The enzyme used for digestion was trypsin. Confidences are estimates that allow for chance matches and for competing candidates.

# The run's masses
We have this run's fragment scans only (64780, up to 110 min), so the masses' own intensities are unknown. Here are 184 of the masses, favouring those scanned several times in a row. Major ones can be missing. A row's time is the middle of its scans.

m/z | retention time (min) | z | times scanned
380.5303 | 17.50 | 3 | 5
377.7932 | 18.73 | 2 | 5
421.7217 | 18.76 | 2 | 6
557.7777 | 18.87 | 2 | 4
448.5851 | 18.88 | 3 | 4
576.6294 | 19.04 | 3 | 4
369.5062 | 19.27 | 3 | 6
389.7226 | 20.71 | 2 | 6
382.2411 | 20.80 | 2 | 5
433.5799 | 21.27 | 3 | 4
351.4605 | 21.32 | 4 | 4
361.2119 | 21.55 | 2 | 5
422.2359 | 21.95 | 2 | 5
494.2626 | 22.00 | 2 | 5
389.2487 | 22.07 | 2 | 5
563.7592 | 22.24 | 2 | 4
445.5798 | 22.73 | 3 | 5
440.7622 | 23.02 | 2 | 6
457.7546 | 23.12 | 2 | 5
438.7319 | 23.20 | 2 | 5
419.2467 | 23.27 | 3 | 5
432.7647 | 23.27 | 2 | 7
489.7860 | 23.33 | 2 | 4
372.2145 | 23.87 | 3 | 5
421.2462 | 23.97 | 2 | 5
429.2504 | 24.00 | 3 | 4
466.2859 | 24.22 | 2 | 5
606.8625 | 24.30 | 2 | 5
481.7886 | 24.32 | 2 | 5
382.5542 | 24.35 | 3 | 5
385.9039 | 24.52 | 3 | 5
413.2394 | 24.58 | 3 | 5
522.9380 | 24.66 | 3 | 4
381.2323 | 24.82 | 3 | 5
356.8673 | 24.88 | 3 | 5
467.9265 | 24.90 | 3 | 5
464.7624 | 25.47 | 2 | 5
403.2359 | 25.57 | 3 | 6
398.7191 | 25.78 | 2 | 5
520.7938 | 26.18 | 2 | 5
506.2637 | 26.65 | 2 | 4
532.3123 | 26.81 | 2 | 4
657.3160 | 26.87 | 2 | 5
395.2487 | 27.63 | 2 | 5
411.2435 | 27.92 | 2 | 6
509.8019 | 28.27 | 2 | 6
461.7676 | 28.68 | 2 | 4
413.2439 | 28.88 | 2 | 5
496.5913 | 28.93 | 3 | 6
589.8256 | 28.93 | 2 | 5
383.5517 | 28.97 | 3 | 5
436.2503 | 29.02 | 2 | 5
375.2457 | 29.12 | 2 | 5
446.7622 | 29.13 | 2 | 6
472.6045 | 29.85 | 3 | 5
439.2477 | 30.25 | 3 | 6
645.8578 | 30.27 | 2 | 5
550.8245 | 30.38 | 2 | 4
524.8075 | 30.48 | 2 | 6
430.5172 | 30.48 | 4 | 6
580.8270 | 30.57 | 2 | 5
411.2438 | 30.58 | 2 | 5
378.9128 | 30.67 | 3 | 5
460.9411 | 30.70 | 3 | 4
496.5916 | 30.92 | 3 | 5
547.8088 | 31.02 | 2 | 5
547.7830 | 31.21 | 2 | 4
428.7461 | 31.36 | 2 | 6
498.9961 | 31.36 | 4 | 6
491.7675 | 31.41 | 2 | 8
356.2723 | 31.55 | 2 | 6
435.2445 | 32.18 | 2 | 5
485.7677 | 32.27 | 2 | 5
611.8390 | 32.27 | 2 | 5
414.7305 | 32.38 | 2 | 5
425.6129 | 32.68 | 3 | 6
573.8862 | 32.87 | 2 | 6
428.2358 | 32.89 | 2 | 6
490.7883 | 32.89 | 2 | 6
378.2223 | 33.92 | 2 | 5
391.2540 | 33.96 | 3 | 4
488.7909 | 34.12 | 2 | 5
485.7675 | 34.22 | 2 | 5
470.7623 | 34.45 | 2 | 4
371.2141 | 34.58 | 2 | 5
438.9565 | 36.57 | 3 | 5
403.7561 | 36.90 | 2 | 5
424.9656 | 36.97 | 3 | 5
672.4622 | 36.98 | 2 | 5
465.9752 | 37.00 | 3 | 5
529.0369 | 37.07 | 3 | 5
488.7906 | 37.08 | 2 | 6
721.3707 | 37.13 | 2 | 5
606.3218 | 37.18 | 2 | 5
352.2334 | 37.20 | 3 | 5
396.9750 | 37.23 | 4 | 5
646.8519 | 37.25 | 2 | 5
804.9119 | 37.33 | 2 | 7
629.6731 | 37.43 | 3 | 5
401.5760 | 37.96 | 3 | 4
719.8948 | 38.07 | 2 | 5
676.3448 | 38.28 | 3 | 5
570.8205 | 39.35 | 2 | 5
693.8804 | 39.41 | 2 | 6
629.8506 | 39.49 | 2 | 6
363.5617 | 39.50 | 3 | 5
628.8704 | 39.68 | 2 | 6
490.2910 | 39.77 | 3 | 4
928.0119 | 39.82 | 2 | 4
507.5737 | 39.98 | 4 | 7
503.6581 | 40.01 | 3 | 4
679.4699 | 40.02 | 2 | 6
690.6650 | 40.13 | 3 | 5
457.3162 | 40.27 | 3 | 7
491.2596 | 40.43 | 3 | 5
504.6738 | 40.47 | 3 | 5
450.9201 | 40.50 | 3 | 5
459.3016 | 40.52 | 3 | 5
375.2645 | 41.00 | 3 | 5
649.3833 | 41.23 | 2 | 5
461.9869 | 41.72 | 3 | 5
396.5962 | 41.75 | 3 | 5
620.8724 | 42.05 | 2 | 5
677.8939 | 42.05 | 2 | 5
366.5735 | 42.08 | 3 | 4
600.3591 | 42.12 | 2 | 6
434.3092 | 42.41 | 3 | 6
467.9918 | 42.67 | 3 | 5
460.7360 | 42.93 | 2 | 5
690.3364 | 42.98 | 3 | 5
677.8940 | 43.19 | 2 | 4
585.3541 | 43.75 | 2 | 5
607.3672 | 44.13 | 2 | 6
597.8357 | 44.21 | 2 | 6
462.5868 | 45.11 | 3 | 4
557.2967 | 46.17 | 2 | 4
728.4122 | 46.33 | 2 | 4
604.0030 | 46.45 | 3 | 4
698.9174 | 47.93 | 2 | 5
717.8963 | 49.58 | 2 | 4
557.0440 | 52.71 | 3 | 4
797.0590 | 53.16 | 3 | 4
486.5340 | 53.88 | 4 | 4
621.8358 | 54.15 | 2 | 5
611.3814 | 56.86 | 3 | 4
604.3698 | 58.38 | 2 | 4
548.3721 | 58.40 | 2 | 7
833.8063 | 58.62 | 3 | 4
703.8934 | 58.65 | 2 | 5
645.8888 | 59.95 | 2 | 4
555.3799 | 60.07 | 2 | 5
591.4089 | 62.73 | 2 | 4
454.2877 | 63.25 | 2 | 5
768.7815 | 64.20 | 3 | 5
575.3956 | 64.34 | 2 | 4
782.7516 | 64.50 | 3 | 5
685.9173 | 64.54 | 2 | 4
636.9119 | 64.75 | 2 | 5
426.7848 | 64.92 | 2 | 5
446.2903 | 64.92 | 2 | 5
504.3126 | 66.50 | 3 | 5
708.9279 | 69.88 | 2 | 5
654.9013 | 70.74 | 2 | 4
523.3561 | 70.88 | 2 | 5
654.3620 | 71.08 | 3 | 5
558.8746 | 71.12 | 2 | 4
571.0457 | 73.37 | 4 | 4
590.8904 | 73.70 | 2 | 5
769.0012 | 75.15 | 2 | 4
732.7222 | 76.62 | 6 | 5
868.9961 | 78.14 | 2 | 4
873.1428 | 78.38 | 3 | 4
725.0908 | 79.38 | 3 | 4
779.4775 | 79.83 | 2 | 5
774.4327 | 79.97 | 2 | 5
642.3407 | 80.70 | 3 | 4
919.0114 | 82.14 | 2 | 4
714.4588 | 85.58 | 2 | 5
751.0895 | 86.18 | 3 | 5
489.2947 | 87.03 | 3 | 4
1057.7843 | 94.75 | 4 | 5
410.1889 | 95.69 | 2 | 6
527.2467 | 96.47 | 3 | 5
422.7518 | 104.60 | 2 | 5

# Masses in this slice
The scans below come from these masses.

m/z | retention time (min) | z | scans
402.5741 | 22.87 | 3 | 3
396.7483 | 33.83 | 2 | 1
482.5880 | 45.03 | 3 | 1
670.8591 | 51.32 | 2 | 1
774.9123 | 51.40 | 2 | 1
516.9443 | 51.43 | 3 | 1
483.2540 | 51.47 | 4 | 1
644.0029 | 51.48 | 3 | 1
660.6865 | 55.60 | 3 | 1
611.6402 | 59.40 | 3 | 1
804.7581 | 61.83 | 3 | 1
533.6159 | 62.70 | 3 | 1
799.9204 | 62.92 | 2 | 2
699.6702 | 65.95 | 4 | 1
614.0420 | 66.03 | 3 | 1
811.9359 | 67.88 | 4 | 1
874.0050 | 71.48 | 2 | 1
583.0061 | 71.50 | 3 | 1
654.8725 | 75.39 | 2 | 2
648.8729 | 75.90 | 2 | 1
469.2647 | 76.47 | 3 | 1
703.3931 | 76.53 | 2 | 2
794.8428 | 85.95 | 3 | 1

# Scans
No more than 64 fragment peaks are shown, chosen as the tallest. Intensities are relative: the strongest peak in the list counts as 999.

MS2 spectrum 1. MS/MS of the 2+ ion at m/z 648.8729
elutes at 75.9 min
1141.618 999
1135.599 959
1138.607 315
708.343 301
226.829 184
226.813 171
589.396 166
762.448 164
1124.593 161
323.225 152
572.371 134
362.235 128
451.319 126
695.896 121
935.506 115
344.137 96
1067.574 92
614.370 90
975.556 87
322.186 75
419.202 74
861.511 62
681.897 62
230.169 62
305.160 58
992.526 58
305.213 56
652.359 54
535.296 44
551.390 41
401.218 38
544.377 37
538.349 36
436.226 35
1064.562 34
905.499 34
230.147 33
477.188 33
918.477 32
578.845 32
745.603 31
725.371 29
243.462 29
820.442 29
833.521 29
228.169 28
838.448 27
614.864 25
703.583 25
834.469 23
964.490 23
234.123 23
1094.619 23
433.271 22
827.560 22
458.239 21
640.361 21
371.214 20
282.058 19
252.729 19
Peptide call: (tmtpro)-GPLW(kyn)VNFR
Posterior probability: 0.90
Ion assignments: 305.160 is y(2)-NH3, 305.213 is whole tag, 322.186 is y(2), 362.235 is b(1), 401.218 is internal-PLW(kyn), 419.202 is y(3)-NH3, 436.226 is y(3), 535.296 is y(4), 544.377 is a(3), 572.371 is b(3), 640.361 is prec-NH3++, 708.343 is y(5)-NH3, 725.371 is y(5), 762.448 is b(4), 833.521 is a(5), 838.448 is y(6), 861.511 is b(5), 918.477 is y(7)-NH3, 935.506 is y(7), 975.556 is b(6)

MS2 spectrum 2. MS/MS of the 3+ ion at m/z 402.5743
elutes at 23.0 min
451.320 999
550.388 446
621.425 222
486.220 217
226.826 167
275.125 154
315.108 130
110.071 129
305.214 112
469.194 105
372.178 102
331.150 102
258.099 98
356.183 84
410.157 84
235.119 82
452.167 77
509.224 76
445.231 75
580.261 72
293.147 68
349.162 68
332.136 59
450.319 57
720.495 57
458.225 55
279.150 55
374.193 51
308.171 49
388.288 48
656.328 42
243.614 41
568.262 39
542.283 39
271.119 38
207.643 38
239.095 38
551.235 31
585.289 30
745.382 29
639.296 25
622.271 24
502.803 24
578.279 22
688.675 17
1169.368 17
Peptide call: NPHHVAVK(tmtpro)
Posterior probability: 0.99
Ion assignments: 110.071 is Imm-H, 235.119 is internal-PH, 243.614 is b(4)++, 275.125 is internal-HH, 293.147 is b(5)++, 305.214 is whole tag, 308.171 is internal-HVA, 331.150 is b(3)-H2O, 332.136 is b(3)-NH3, 349.162 is b(3), 372.178 is internal-PHH, 374.193 is internal-HHV, 445.231 is internal-HHVA, 451.320 is y(1), 458.225 is a(4), 469.194 is b(4)-NH3, 486.220 is b(4), 542.283 is internal-PHHVA, 550.388 is y(2), 568.262 is b(5)-NH3, 585.289 is b(5), 621.425 is y(3), 639.296 is b(6)-NH3, 656.328 is b(6), 720.495 is y(4)

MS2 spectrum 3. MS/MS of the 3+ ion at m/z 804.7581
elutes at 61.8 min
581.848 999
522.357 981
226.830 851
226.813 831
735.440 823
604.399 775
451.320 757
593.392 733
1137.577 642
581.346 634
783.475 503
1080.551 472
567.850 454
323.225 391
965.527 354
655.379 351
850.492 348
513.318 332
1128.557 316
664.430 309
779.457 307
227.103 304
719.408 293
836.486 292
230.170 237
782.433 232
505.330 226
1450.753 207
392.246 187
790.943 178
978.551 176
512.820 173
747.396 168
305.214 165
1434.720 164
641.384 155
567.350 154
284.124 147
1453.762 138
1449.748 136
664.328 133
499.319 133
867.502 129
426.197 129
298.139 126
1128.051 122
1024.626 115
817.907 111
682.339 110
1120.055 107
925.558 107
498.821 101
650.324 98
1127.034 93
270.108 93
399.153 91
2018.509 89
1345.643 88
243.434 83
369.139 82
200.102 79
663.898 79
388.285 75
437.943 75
Peptide call: (tmtpro)-SIVMTEDGPEAQADAAAK(tmtpro)
Posterior probability: 0.99
Ion assignments: 200.102 is internal-AQ, 227.103 is internal-PE, 270.108 is internal-DGP, 284.124 is internal-GPE, 298.139 is internal-PEA, 305.214 is whole tag, 392.246 is b(1), 399.153 is internal-EDGP, 426.197 is internal-PEAQ, 451.320 is y(1), 505.330 is b(2), 522.357 is y(2), 593.392 is y(3), 604.399 is b(3), 664.430 is y(4), 735.440 is b(4), 779.457 is y(5), 836.486 is b(5), 850.492 is y(6), 965.527 is b(6), 978.551 is y(7), 1080.551 is b(7), 1137.577 is b(8), 1434.720 is b(11)

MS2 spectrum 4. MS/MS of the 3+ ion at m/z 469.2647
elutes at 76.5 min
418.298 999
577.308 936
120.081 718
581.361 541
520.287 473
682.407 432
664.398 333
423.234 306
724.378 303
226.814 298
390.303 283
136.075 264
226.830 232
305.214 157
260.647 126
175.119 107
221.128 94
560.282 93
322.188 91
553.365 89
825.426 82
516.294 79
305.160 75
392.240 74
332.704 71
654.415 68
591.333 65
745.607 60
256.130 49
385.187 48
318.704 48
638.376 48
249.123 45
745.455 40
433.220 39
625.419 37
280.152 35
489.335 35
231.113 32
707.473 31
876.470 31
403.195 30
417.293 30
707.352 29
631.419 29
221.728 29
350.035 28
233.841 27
Peptide call: (tmtpro)-IYTFGPTFR
Posterior probability: 0.99
Ion assignments: 120.081 is Imm-F, 136.075 is Imm-Y, 175.119 is y(1), 221.128 is internal-TF-CO, 231.113 is internal-TF-H2O, 249.123 is internal-TF, 256.130 is internal-GPT, 260.647 is y(4)++, 280.152 is y(5)-H2O++, 305.160 is y(2)-NH3, 305.214 is whole tag, 322.188 is y(2), 390.303 is a(1), 403.195 is internal-TFGP, 418.298 is b(1), 423.234 is y(3), 520.287 is y(4), 553.365 is a(2), 560.282 is y(5)-NH3, 577.308 is y(5), 581.361 is b(2), 654.415 is a(3), 664.398 is b(3)-H2O, 682.407 is b(3), 707.352 is y(6)-NH3, 724.378 is y(6), 825.426 is y(7)

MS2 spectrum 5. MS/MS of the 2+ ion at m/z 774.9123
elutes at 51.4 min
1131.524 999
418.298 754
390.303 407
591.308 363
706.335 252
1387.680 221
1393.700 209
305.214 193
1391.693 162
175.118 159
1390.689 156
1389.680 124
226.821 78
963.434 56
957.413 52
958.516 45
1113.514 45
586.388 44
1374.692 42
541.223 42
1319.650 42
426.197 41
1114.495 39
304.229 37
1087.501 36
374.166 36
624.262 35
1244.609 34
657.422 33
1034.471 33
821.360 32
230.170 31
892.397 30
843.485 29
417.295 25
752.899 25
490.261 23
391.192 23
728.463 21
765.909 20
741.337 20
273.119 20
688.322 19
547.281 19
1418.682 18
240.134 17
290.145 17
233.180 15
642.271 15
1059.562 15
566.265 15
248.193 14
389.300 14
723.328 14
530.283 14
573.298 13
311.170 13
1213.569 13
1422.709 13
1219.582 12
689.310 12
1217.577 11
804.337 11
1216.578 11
Peptide call: (tmtpro)-IPAAADDTVTDR
Posterior probability: 0.99
Ion assignments: 175.118 is y(1), 240.134 is internal-PAA, 273.119 is y(2)-NH3, 290.145 is y(2), 305.214 is whole tag, 311.170 is internal-PAAA, 374.166 is y(3)-NH3, 390.303 is a(1), 391.192 is y(3), 418.298 is b(1), 426.197 is internal-PAAAD, 490.261 is y(4), 541.223 is internal-PAAADD, 566.265 is y(11)++, 573.298 is y(5)-H2O, 586.388 is b(3), 591.308 is y(5), 657.422 is b(4), 688.322 is y(6)-H2O, 689.310 is y(6)-NH3, 706.335 is y(6), 728.463 is b(5), 765.909 is prec-H2O++, 804.337 is y(7)-NH3, 821.360 is y(7), 843.485 is b(6), 892.397 is y(8), 958.516 is b(7), 963.434 is y(9), 1034.471 is y(10), 1059.562 is b(8), 1113.514 is y(11)-H2O, 1114.495 is y(11)-NH3, 1131.524 is y(11), 1374.692 is b(11)

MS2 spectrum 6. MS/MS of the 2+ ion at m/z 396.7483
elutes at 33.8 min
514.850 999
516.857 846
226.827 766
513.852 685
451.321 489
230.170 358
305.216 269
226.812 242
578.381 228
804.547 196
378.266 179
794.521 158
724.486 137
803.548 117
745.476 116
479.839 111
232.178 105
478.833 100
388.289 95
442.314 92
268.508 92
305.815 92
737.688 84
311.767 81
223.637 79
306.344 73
Peptide call: no peptide assigned

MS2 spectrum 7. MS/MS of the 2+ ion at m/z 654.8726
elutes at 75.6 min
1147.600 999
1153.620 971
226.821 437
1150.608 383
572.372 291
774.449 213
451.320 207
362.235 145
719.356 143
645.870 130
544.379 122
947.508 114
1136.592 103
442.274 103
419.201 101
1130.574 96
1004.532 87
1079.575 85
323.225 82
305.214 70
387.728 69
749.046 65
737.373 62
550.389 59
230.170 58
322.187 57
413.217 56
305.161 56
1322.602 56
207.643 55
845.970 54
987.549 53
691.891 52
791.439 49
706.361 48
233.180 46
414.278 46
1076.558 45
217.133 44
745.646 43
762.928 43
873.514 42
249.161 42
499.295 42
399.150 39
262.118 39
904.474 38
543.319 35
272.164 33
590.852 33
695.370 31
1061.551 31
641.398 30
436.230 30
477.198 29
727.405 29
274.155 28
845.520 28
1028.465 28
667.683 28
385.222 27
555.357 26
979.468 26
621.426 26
Against scan 1, the neutral mass is about 12.00 Da heavier. Shared peaks include scan 1's b(1), b(3), y(2) and y(3). Shifted by that mass: that scan's b(4) to 774.449, b(5) to 873.514, b(6) to 987.549, y(5) to 737.373, y(7) to 947.508.
Peptide call: (tmtpro)-GPLW(ox)VNFR
Posterior probability: 0.90
Ion assignments: 305.161 is y(2)-NH3, 305.214 is whole tag, 322.187 is y(2), 362.235 is b(1), 413.217 is internal-PLW(ox), 419.201 is y(3)-NH3, 436.230 is y(3), 544.379 is a(3), 572.372 is b(3), 645.870 is prec-H2O++, 737.373 is y(5), 774.449 is b(4), 845.520 is a(5), 873.514 is b(5), 947.508 is y(7), 987.549 is b(6)

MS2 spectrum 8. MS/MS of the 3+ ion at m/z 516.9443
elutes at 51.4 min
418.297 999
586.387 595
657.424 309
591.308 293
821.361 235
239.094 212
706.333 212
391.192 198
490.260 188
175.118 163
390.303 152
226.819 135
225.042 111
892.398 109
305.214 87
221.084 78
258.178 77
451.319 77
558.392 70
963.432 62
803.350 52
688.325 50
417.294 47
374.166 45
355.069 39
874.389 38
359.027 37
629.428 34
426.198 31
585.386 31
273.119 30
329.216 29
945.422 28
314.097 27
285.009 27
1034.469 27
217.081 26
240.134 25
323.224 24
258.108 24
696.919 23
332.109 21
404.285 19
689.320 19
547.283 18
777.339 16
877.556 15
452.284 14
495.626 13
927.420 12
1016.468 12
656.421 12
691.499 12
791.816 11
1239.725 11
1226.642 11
The same neutral mass as scan 5, in a different charge state and at about the same time. The peaks in common include that scan's y(3), y(4), y(5), y(6), y(7), y(8), y(9) and y(10).
Peptide call: (tmtpro)-IPAAADDTVTDR
Posterior probability: 0.99
Ion assignments: 175.118 is y(1), 217.081 is internal-DT, 240.134 is internal-PAA, 258.108 is internal-AAD, 273.119 is y(2)-NH3, 305.214 is whole tag, 314.097 is internal-DDT-H2O, 332.109 is internal-DDT, 374.166 is y(3)-NH3, 390.303 is a(1), 391.192 is y(3), 418.297 is b(1), 426.198 is internal-PAAAD, 490.260 is y(4), 558.392 is a(3), 586.387 is b(3), 591.308 is y(5), 629.428 is a(4), 657.424 is b(4), 688.325 is y(6)-H2O, 706.333 is y(6), 803.350 is y(7)-H2O, 821.361 is y(7), 874.389 is y(8)-H2O, 892.398 is y(8), 945.422 is y(9)-H2O, 963.432 is y(9), 1016.468 is y(10)-H2O, 1034.469 is y(10)

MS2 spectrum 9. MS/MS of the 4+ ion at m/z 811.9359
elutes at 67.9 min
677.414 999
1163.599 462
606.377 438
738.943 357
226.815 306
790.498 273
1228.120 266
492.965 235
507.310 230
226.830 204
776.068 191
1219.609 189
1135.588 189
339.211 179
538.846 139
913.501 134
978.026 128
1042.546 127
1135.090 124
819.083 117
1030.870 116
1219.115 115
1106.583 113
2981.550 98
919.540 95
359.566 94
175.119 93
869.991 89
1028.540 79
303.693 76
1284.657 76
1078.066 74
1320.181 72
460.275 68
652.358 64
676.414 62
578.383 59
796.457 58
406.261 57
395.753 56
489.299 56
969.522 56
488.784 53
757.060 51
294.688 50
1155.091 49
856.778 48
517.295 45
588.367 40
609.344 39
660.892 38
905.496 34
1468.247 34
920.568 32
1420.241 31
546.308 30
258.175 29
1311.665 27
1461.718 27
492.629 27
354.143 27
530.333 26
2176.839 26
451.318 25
Peptide call: (tmtpro)-TTVAIEGGGAEESFDATIDK(tmtpro)EAIRR
Posterior probability: 0.99
Ion assignments: 175.119 is y(1), 258.175 is y(4)++, 359.566 is y(6)+++, 406.261 is b(1), 489.299 is b(2)-H2O, 492.965 is y(10)+++, 507.310 is b(2), 530.333 is y(6)-NH3++, 538.846 is y(6)++, 578.383 is a(3), 588.367 is b(3)-H2O, 606.377 is b(3), 609.344 is y(13)+++, 652.358 is y(14)+++, 677.414 is b(4), 738.943 is y(10)++, 757.060 is y(18)+++, 776.068 is y(19)+++, 790.498 is b(5), 796.457 is y(11)++, 819.083 is y(20)+++, 856.778 is y(21)+++, 869.991 is y(12)++, 913.501 is y(13)++, 919.540 is b(6), 969.522 is y(14)-NH3++, 978.026 is y(14)++, 1042.546 is y(15)++, 1078.066 is y(16)++, 1106.583 is y(17)++, 1135.090 is y(18)++, 1135.588 is y(18)++ M+1, 1155.091 is y(19)-NH3++, 1163.599 is y(19)++, 1219.115 is y(20)-H2O++, 1219.609 is y(20)-NH3++, 1228.120 is y(20)++, 1284.657 is y(21)++, 1311.665 is y(22)-NH3++, 1320.181 is y(22)++, 1420.241 is y(24)++

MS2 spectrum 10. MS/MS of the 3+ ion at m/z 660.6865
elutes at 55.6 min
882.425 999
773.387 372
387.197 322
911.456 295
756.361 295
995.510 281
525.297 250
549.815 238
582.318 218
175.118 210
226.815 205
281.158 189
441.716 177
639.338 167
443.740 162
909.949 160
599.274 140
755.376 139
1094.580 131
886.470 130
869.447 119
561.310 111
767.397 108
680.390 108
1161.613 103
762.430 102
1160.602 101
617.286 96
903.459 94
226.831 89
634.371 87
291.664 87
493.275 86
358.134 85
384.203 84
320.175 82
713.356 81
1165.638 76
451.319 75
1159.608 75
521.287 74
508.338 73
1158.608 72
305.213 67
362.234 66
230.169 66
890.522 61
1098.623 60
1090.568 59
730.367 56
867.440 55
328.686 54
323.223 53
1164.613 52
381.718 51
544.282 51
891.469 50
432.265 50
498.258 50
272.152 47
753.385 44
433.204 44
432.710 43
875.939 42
Peptide call: (tmtpro)-GYGGQDIVLPDETRR
Posterior probability: 0.99
Ion assignments: 175.118 is y(1), 272.152 is y(4)-H2O++, 281.158 is y(4)++, 305.213 is whole tag, 358.134 is internal-GGQD, 362.234 is b(1), 387.197 is y(6)++, 432.265 is y(3), 443.740 is y(7)++, 493.275 is y(8)++, 525.297 is b(2), 544.282 is y(4)-NH3, 549.815 is y(9)++, 561.310 is y(4), 582.318 is b(3), 599.274 is internal-PDETR, 639.338 is b(4), 755.376 is y(6)-H2O, 756.361 is y(6)-NH3, 767.397 is b(5), 773.387 is y(6), 869.447 is y(7)-NH3, 882.425 is b(6), 886.470 is y(7), 995.510 is b(7), 1094.580 is b(8), 1098.623 is y(9)

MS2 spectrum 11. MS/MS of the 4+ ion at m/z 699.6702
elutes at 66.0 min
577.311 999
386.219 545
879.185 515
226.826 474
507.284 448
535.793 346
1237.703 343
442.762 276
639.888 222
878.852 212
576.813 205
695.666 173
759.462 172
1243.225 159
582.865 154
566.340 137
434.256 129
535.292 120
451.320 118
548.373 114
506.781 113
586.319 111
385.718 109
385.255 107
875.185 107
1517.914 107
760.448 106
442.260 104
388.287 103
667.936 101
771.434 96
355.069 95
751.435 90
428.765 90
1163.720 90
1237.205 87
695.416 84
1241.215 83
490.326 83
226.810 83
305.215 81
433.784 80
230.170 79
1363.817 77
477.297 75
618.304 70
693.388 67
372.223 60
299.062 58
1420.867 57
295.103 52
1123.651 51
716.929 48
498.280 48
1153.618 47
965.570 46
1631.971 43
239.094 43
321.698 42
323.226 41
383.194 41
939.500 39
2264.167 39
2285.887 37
Peptide call: (tmtpro)-EK(tmtpro)LANNPGSIFAQK(tmtpro)PIR
Posterior probability: 0.99
Ion assignments: 305.215 is whole tag, 385.255 is y(3), 433.784 is b(2)++, 434.256 is b(1), 490.326 is b(3)++, 582.865 is b(5)++, 639.888 is b(6)++, 695.416 is prec-NH3++++, 695.666 is prec-NH3++++ M+1, 716.929 is b(8)++, 751.435 is b(9)-H2O++, 759.462 is y(11)++, 760.448 is b(9)++, 965.570 is y(15)++, 1163.720 is y(7), 1363.817 is y(9), 1420.867 is y(10), 1517.914 is y(11), 1631.971 is y(12)

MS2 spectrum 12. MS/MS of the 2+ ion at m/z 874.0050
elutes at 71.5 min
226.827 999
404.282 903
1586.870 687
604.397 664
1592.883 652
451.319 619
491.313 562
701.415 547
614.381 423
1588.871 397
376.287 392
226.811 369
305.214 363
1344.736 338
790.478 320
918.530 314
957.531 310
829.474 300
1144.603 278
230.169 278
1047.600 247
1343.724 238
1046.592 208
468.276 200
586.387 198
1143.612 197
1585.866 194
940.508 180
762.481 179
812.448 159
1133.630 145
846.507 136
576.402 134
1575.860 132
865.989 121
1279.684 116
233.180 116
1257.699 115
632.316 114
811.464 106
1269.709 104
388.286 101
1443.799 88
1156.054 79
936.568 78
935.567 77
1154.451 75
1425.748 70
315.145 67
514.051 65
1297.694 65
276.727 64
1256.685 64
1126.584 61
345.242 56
Peptide call: (tmtpro)-VSLWQQSYK(tmtpro)
Posterior probability: 0.99
Ion assignments: 305.214 is whole tag, 315.145 is internal-WQ, 376.287 is a(1), 404.282 is b(1), 451.319 is y(1), 491.313 is b(2), 576.402 is a(3), 586.387 is b(3)-H2O, 604.397 is b(3), 614.381 is y(2), 701.415 is y(3), 762.481 is a(4), 790.478 is b(4), 811.464 is y(4)-H2O, 812.448 is y(4)-NH3, 829.474 is y(4), 918.530 is b(5), 940.508 is y(5)-NH3, 957.531 is y(5), 1046.592 is b(6), 1047.600 is b(6) M+1, 1126.584 is y(6)-NH3, 1133.630 is b(7), 1143.612 is y(6), 1256.685 is y(7), 1343.724 is y(8), 1344.736 is y(8) M+1

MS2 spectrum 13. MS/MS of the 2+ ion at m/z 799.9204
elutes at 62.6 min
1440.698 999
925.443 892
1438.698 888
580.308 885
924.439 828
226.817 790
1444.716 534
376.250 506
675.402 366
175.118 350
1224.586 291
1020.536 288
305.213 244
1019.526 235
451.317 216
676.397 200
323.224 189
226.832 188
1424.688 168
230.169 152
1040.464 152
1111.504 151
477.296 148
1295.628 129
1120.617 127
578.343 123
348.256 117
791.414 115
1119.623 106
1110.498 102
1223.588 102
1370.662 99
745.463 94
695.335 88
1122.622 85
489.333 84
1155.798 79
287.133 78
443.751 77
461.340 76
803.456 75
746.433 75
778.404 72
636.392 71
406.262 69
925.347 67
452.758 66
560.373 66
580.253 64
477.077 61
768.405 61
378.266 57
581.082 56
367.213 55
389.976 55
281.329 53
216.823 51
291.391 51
Peptide call: (tmtpro)-ALADGATDYLER
Posterior probability: 0.99
Ion assignments: 175.118 is y(1), 287.133 is y(2)-NH3, 305.213 is whole tag, 348.256 is a(1), 376.250 is b(1), 461.340 is a(2), 489.333 is b(2), 560.373 is b(3), 580.308 is y(4), 675.402 is b(4), 695.335 is y(5), 803.456 is b(6), 924.439 is y(8), 925.443 is y(8) M+1, 1019.526 is b(8), 1020.536 is b(8) M+1, 1110.498 is y(10), 1223.588 is y(11)

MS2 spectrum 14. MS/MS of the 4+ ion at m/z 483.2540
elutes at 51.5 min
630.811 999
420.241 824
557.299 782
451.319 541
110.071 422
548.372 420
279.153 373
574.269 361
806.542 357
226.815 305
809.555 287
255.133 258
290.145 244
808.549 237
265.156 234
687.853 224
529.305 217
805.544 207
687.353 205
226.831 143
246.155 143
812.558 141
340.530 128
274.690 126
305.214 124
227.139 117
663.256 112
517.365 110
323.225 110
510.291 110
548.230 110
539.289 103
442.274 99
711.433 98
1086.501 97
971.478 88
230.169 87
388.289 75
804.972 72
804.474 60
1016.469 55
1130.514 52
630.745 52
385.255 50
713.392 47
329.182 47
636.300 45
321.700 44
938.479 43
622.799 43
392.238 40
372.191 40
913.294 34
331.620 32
Peptide call: (tmtpro)-DHILNTIRDEEDR
Posterior probability: 0.99
Ion assignments: 110.071 is Imm-H, 279.153 is b(2)++, 290.145 is y(2), 305.214 is whole tag, 329.182 is internal-LNT, 392.238 is b(4)++, 420.241 is b(1), 529.305 is a(2), 539.289 is b(2)-H2O, 548.230 is y(4), 557.299 is b(2), 574.269 is y(9)++, 630.811 is y(10)++, 663.256 is y(5), 687.353 is y(11)++, 687.853 is y(11)++ M+1, 1016.469 is y(8)-NH3, 1130.514 is y(9)-NH3

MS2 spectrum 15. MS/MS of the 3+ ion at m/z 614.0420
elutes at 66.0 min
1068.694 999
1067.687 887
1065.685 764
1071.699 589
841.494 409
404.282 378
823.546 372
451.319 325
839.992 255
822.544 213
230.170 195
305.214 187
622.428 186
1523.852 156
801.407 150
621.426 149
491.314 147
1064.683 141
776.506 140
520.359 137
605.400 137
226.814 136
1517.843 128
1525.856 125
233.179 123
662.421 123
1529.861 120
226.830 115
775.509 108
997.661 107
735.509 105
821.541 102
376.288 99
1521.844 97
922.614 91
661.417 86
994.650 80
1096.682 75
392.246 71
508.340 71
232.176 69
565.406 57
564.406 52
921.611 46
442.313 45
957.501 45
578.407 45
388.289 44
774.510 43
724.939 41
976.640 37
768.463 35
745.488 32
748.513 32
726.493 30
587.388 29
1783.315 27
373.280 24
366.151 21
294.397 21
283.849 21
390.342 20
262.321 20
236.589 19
Peptide call: (tmtpro)-SFFDGVK(tmtpro)K(tmtpro)
Posterior probability: 0.90
Ion assignments: 305.214 is whole tag, 392.246 is b(1), 442.313 is y(2)++, 451.319 is y(1), 520.359 is y(4)++, 724.939 is y(7)++, 801.407 is b(4), 957.501 is b(6)

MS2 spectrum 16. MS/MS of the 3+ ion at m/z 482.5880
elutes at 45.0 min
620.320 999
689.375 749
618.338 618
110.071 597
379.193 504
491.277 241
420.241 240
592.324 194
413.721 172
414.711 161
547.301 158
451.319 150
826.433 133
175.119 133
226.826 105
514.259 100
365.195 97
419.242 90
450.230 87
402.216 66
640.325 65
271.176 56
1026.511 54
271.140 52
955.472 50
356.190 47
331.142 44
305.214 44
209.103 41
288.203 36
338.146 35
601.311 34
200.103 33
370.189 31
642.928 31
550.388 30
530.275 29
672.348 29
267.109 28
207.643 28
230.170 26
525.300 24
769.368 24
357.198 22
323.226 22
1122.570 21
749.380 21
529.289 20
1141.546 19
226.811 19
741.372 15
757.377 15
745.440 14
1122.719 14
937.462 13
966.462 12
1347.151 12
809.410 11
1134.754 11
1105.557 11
Peptide call: (tmtpro)-DAEHAAQMLR
Posterior probability: 0.99
Ion assignments: 110.071 is Imm-H, 175.119 is y(1), 200.103 is internal-AQ, 209.103 is internal-HA, 267.109 is internal-EH, 271.140 is internal-AAQ, 271.176 is y(2)-NH3, 288.203 is y(2), 305.214 is whole tag, 331.142 is internal-AQM, 338.146 is internal-AEH, 370.189 is b(4)-H2O++, 379.193 is b(4)++, 402.216 is y(3)-NH3, 413.721 is y(7)++, 414.711 is b(5)++, 419.242 is y(3), 420.241 is b(1), 450.230 is b(6)++, 491.277 is b(2), 514.259 is b(7)++, 529.289 is y(4)-H2O, 530.275 is y(4)-NH3, 547.301 is y(4), 592.324 is a(3), 601.311 is y(5)-NH3, 618.338 is y(5), 620.320 is b(3), 672.348 is y(6)-NH3, 689.375 is y(6), 757.377 is b(4), 809.410 is y(7)-NH3, 826.433 is y(7), 937.462 is y(8)-H2O, 955.472 is y(8), 1026.511 is y(9)

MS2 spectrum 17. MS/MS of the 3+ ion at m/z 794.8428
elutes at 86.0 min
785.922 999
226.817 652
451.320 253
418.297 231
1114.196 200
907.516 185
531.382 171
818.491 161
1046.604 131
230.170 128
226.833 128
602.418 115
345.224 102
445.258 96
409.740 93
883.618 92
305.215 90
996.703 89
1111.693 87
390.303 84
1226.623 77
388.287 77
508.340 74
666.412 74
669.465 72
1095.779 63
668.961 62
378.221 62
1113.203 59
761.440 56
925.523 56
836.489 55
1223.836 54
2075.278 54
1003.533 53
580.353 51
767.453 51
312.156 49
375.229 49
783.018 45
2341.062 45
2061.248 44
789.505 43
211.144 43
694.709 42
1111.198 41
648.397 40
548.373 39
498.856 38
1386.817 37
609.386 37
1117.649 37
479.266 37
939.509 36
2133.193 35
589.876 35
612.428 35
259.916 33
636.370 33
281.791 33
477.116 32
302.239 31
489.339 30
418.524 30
Peptide call: (tmtpro)-LLATDIDLQVLK(tmtpro)K(tmtpro)
Posterior probability: 0.99
Ion assignments: 305.215 is whole tag, 390.303 is a(1), 418.297 is b(1), 451.320 is y(1), 498.856 is y(3)++, 531.382 is b(2), 602.418 is b(3), 668.961 is y(6)++, 669.465 is y(6)++ M+1, 783.018 is y(8)++, 818.491 is b(5), 883.618 is y(2), 996.703 is y(3), 1046.604 is b(7), 1095.779 is y(4), 1223.836 is y(5), 1386.817 is b(10)

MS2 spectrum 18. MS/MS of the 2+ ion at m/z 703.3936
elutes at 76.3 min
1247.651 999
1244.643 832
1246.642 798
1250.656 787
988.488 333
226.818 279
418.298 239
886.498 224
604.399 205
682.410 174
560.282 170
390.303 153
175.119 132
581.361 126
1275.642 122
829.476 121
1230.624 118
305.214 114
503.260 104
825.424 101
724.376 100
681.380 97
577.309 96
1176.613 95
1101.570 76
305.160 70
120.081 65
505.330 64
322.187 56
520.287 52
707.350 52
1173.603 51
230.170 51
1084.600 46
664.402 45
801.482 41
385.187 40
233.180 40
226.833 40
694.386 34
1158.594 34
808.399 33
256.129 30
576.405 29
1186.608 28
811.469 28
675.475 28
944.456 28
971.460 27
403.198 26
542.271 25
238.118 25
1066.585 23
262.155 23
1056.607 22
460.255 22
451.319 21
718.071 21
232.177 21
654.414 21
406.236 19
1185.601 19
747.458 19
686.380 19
The same neutral mass as scan 4, in a different charge state and at about the same time. Shared peaks include that scan's b(2), b(3), y(1), y(2), y(4), y(5), y(6) and y(7).
Peptide call: (tmtpro)-IYTFGPTFR
Posterior probability: 0.99
Ion assignments: 120.081 is Imm-F, 175.119 is y(1), 238.118 is internal-GPT-H2O, 256.129 is internal-GPT, 305.160 is y(2)-NH3, 305.214 is whole tag, 322.187 is y(2), 390.303 is a(1), 403.198 is internal-TFGP, 418.298 is b(1), 503.260 is y(4)-NH3, 520.287 is y(4), 560.282 is y(5)-NH3, 577.309 is y(5), 581.361 is b(2), 654.414 is a(3), 664.402 is b(3)-H2O, 682.410 is b(3), 694.386 is prec-H2O++, 707.350 is y(6)-NH3, 724.376 is y(6), 801.482 is a(4), 808.399 is y(7)-NH3, 811.469 is b(4)-H2O, 825.424 is y(7), 829.476 is b(4), 886.498 is b(5), 971.460 is y(8)-NH3, 988.488 is y(8), 1056.607 is a(7), 1066.585 is b(7)-H2O, 1084.600 is b(7)

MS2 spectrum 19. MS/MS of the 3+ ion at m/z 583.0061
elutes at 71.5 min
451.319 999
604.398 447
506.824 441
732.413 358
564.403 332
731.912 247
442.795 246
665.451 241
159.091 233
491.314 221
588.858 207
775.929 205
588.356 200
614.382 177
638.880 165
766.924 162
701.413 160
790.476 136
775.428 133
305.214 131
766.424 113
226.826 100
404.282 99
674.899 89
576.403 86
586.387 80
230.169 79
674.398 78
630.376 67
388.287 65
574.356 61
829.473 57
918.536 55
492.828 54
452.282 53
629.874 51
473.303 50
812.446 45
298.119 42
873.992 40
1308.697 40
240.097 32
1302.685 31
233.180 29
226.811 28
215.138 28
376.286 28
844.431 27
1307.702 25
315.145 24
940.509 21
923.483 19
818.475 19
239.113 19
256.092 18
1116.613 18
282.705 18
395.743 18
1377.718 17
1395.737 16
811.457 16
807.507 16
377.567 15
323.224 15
Same neutral mass as scan 12, in a different charge state and at about the same time. The peaks in common include that scan's b(2), b(3), b(4), b(5), y(1), y(2), y(3) and y(4).
Peptide call: (tmtpro)-VSLWQQSYK(tmtpro)
Posterior probability: 0.99
Ion assignments: 159.091 is Imm-W, 305.214 is whole tag, 376.286 is a(1), 404.282 is b(1), 451.319 is y(1), 473.303 is b(2)-H2O, 491.314 is b(2), 576.403 is a(3), 586.387 is b(3)-H2O, 604.398 is b(3), 614.382 is y(2), 701.413 is y(3), 790.476 is b(4), 811.457 is y(4)-H2O, 812.446 is y(4)-NH3, 829.473 is y(4), 918.536 is b(5), 940.509 is y(5)-NH3

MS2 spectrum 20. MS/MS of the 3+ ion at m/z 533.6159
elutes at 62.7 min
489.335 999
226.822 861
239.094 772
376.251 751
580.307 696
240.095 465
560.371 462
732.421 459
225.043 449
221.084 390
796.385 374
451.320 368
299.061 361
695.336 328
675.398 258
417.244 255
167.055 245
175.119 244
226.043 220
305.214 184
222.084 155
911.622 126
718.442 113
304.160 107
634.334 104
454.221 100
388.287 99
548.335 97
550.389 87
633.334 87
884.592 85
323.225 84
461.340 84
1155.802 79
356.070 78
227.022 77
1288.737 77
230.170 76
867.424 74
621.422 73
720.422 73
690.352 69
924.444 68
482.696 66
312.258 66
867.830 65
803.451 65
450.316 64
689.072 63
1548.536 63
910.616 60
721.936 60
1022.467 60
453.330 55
Same neutral mass as scan 13, in a different charge state and at about the same time. The peaks in common include scan 13's b(2), b(3), b(4), b(6), y(1), y(4), y(5) and y(8).
Peptide call: (tmtpro)-ALADGATDYLER
Posterior probability: 0.99
Ion assignments: 175.119 is y(1), 304.160 is y(2), 305.214 is whole tag, 376.251 is b(1), 417.244 is y(3), 461.340 is a(2), 489.335 is b(2), 560.371 is b(3), 580.307 is y(4), 675.398 is b(4), 695.336 is y(5), 732.421 is b(5), 796.385 is y(6), 803.451 is b(6), 867.424 is y(7), 924.444 is y(8)

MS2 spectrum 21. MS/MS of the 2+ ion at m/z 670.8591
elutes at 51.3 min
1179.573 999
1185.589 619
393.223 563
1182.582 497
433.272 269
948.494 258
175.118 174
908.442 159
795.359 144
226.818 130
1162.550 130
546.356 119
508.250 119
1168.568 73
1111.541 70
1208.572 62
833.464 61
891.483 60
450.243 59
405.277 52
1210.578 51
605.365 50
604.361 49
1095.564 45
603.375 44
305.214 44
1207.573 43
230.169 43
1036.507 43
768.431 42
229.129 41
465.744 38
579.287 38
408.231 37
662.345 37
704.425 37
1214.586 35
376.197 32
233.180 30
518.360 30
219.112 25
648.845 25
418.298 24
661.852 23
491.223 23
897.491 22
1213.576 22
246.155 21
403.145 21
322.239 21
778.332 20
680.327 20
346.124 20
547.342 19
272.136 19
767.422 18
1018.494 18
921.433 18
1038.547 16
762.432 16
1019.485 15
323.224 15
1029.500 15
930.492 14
Peptide call: (tmtpro)-QIGTEDFAR
Posterior probability: 0.99
Ion assignments: 175.118 is y(1), 229.129 is y(2)-NH3, 246.155 is y(2), 305.214 is whole tag, 346.124 is internal-TED, 376.197 is y(3)-NH3, 393.223 is y(3), 403.145 is internal-GTED, 405.277 is a(1), 433.272 is b(1), 491.223 is y(4)-NH3, 508.250 is y(4), 518.360 is a(2), 546.356 is b(2), 603.375 is b(3), 661.852 is prec-H2O++, 662.345 is prec-NH3++, 704.425 is b(4), 778.332 is y(7)-NH3, 795.359 is y(7), 833.464 is b(5), 908.442 is y(8), 948.494 is b(6), 1095.564 is b(7)

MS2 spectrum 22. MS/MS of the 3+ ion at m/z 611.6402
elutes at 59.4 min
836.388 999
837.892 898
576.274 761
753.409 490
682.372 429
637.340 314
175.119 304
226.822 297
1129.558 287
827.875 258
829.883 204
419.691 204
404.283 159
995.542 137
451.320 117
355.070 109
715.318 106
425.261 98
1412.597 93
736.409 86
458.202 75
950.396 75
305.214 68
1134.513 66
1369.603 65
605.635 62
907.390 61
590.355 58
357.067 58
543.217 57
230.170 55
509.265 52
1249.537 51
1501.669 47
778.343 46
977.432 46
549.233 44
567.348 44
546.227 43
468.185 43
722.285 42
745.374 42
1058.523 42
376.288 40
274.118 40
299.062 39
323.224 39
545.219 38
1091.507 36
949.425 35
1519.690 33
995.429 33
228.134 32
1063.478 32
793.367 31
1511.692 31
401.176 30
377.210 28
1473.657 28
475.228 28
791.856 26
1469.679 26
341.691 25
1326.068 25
Peptide call: (tmtpro)-VYDALEVQNGNER with a sodium ion in place of a proton (+21.982 Da); the site is not settled
Posterior probability: 0.90
Ion assignments: 175.119 is y(1), 305.214 is whole tag, 376.288 is a(1), 404.283 is b(1), 419.691 is y(7)++, 567.348 is b(2), 576.274 is y(10)++, 605.635 is prec-H2O+++, 682.372 is b(3), 715.318 is y(12)++, 722.285 is y(6)-NH3, 753.409 is b(4), 950.396 is y(8)-NH3, 995.542 is b(6), 1063.478 is y(9)-NH3, 1134.513 is y(10)-NH3, 1249.537 is y(11)-NH3, 1412.597 is y(12)-NH3

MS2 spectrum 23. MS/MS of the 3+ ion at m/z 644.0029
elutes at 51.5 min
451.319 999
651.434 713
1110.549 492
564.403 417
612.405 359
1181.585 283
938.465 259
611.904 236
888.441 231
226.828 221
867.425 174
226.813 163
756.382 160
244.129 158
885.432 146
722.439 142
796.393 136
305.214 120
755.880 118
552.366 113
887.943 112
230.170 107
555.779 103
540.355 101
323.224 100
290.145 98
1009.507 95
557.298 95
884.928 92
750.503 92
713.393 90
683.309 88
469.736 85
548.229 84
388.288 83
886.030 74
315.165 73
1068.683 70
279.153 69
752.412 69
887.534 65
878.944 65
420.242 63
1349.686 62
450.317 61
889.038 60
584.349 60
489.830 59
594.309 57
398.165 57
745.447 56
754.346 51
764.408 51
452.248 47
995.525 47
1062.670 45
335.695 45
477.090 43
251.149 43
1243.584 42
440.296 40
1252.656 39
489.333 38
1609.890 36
Same neutral mass as scan 14, at another charge and at about the same time. The peaks in common include scan 14's b(1), b(2), b(2)++, y(2) and y(4).
Peptide call: (tmtpro)-DHILNTIRDEEDR
Posterior probability: 0.90
Ion assignments: 279.153 is b(2)++, 290.145 is y(2), 305.214 is whole tag, 335.695 is b(3)++, 420.242 is b(1), 548.229 is y(4), 557.298 is b(2), 755.880 is y(12)++, 756.382 is y(12)++ M+1, 1243.584 is y(10)-NH3

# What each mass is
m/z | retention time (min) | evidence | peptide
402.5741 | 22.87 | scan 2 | NPHHVAVK(tmtpro)
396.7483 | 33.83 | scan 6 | unknown
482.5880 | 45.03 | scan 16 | (tmtpro)-DAEHAAQMLR
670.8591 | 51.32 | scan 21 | (tmtpro)-QIGTEDFAR
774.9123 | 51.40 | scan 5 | (tmtpro)-IPAAADDTVTDR
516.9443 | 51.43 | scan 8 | (tmtpro)-IPAAADDTVTDR
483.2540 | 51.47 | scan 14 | (tmtpro)-DHILNTIRDEEDR
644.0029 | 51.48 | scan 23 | (tmtpro)-DHILNTIRDEEDR
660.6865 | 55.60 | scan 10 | (tmtpro)-GYGGQDIVLPDETRR
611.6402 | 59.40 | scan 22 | (tmtpro)-VYDALEVQNGNER with a sodium ion in place of a proton (+21.982 Da) (unlocalised)
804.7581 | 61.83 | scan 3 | (tmtpro)-SIVMTEDGPEAQADAAAK(tmtpro)
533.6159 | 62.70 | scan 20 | (tmtpro)-ALADGATDYLER
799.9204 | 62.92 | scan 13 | (tmtpro)-ALADGATDYLER
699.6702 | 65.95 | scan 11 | (tmtpro)-EK(tmtpro)LANNPGSIFAQK(tmtpro)PIR
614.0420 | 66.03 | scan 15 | (tmtpro)-SFFDGVK(tmtpro)K(tmtpro)
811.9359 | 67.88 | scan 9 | (tmtpro)-TTVAIEGGGAEESFDATIDK(tmtpro)EAIRR
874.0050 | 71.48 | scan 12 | (tmtpro)-VSLWQQSYK(tmtpro)
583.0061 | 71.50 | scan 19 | (tmtpro)-VSLWQQSYK(tmtpro)
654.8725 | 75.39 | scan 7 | (tmtpro)-GPLW(ox)VNFR
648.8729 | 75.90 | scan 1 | (tmtpro)-GPLW(kyn)VNFR
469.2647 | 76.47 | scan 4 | (tmtpro)-IYTFGPTFR
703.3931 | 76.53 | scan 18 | (tmtpro)-IYTFGPTFR
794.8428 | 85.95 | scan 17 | (tmtpro)-LLATDIDLQVLK(tmtpro)K(tmtpro)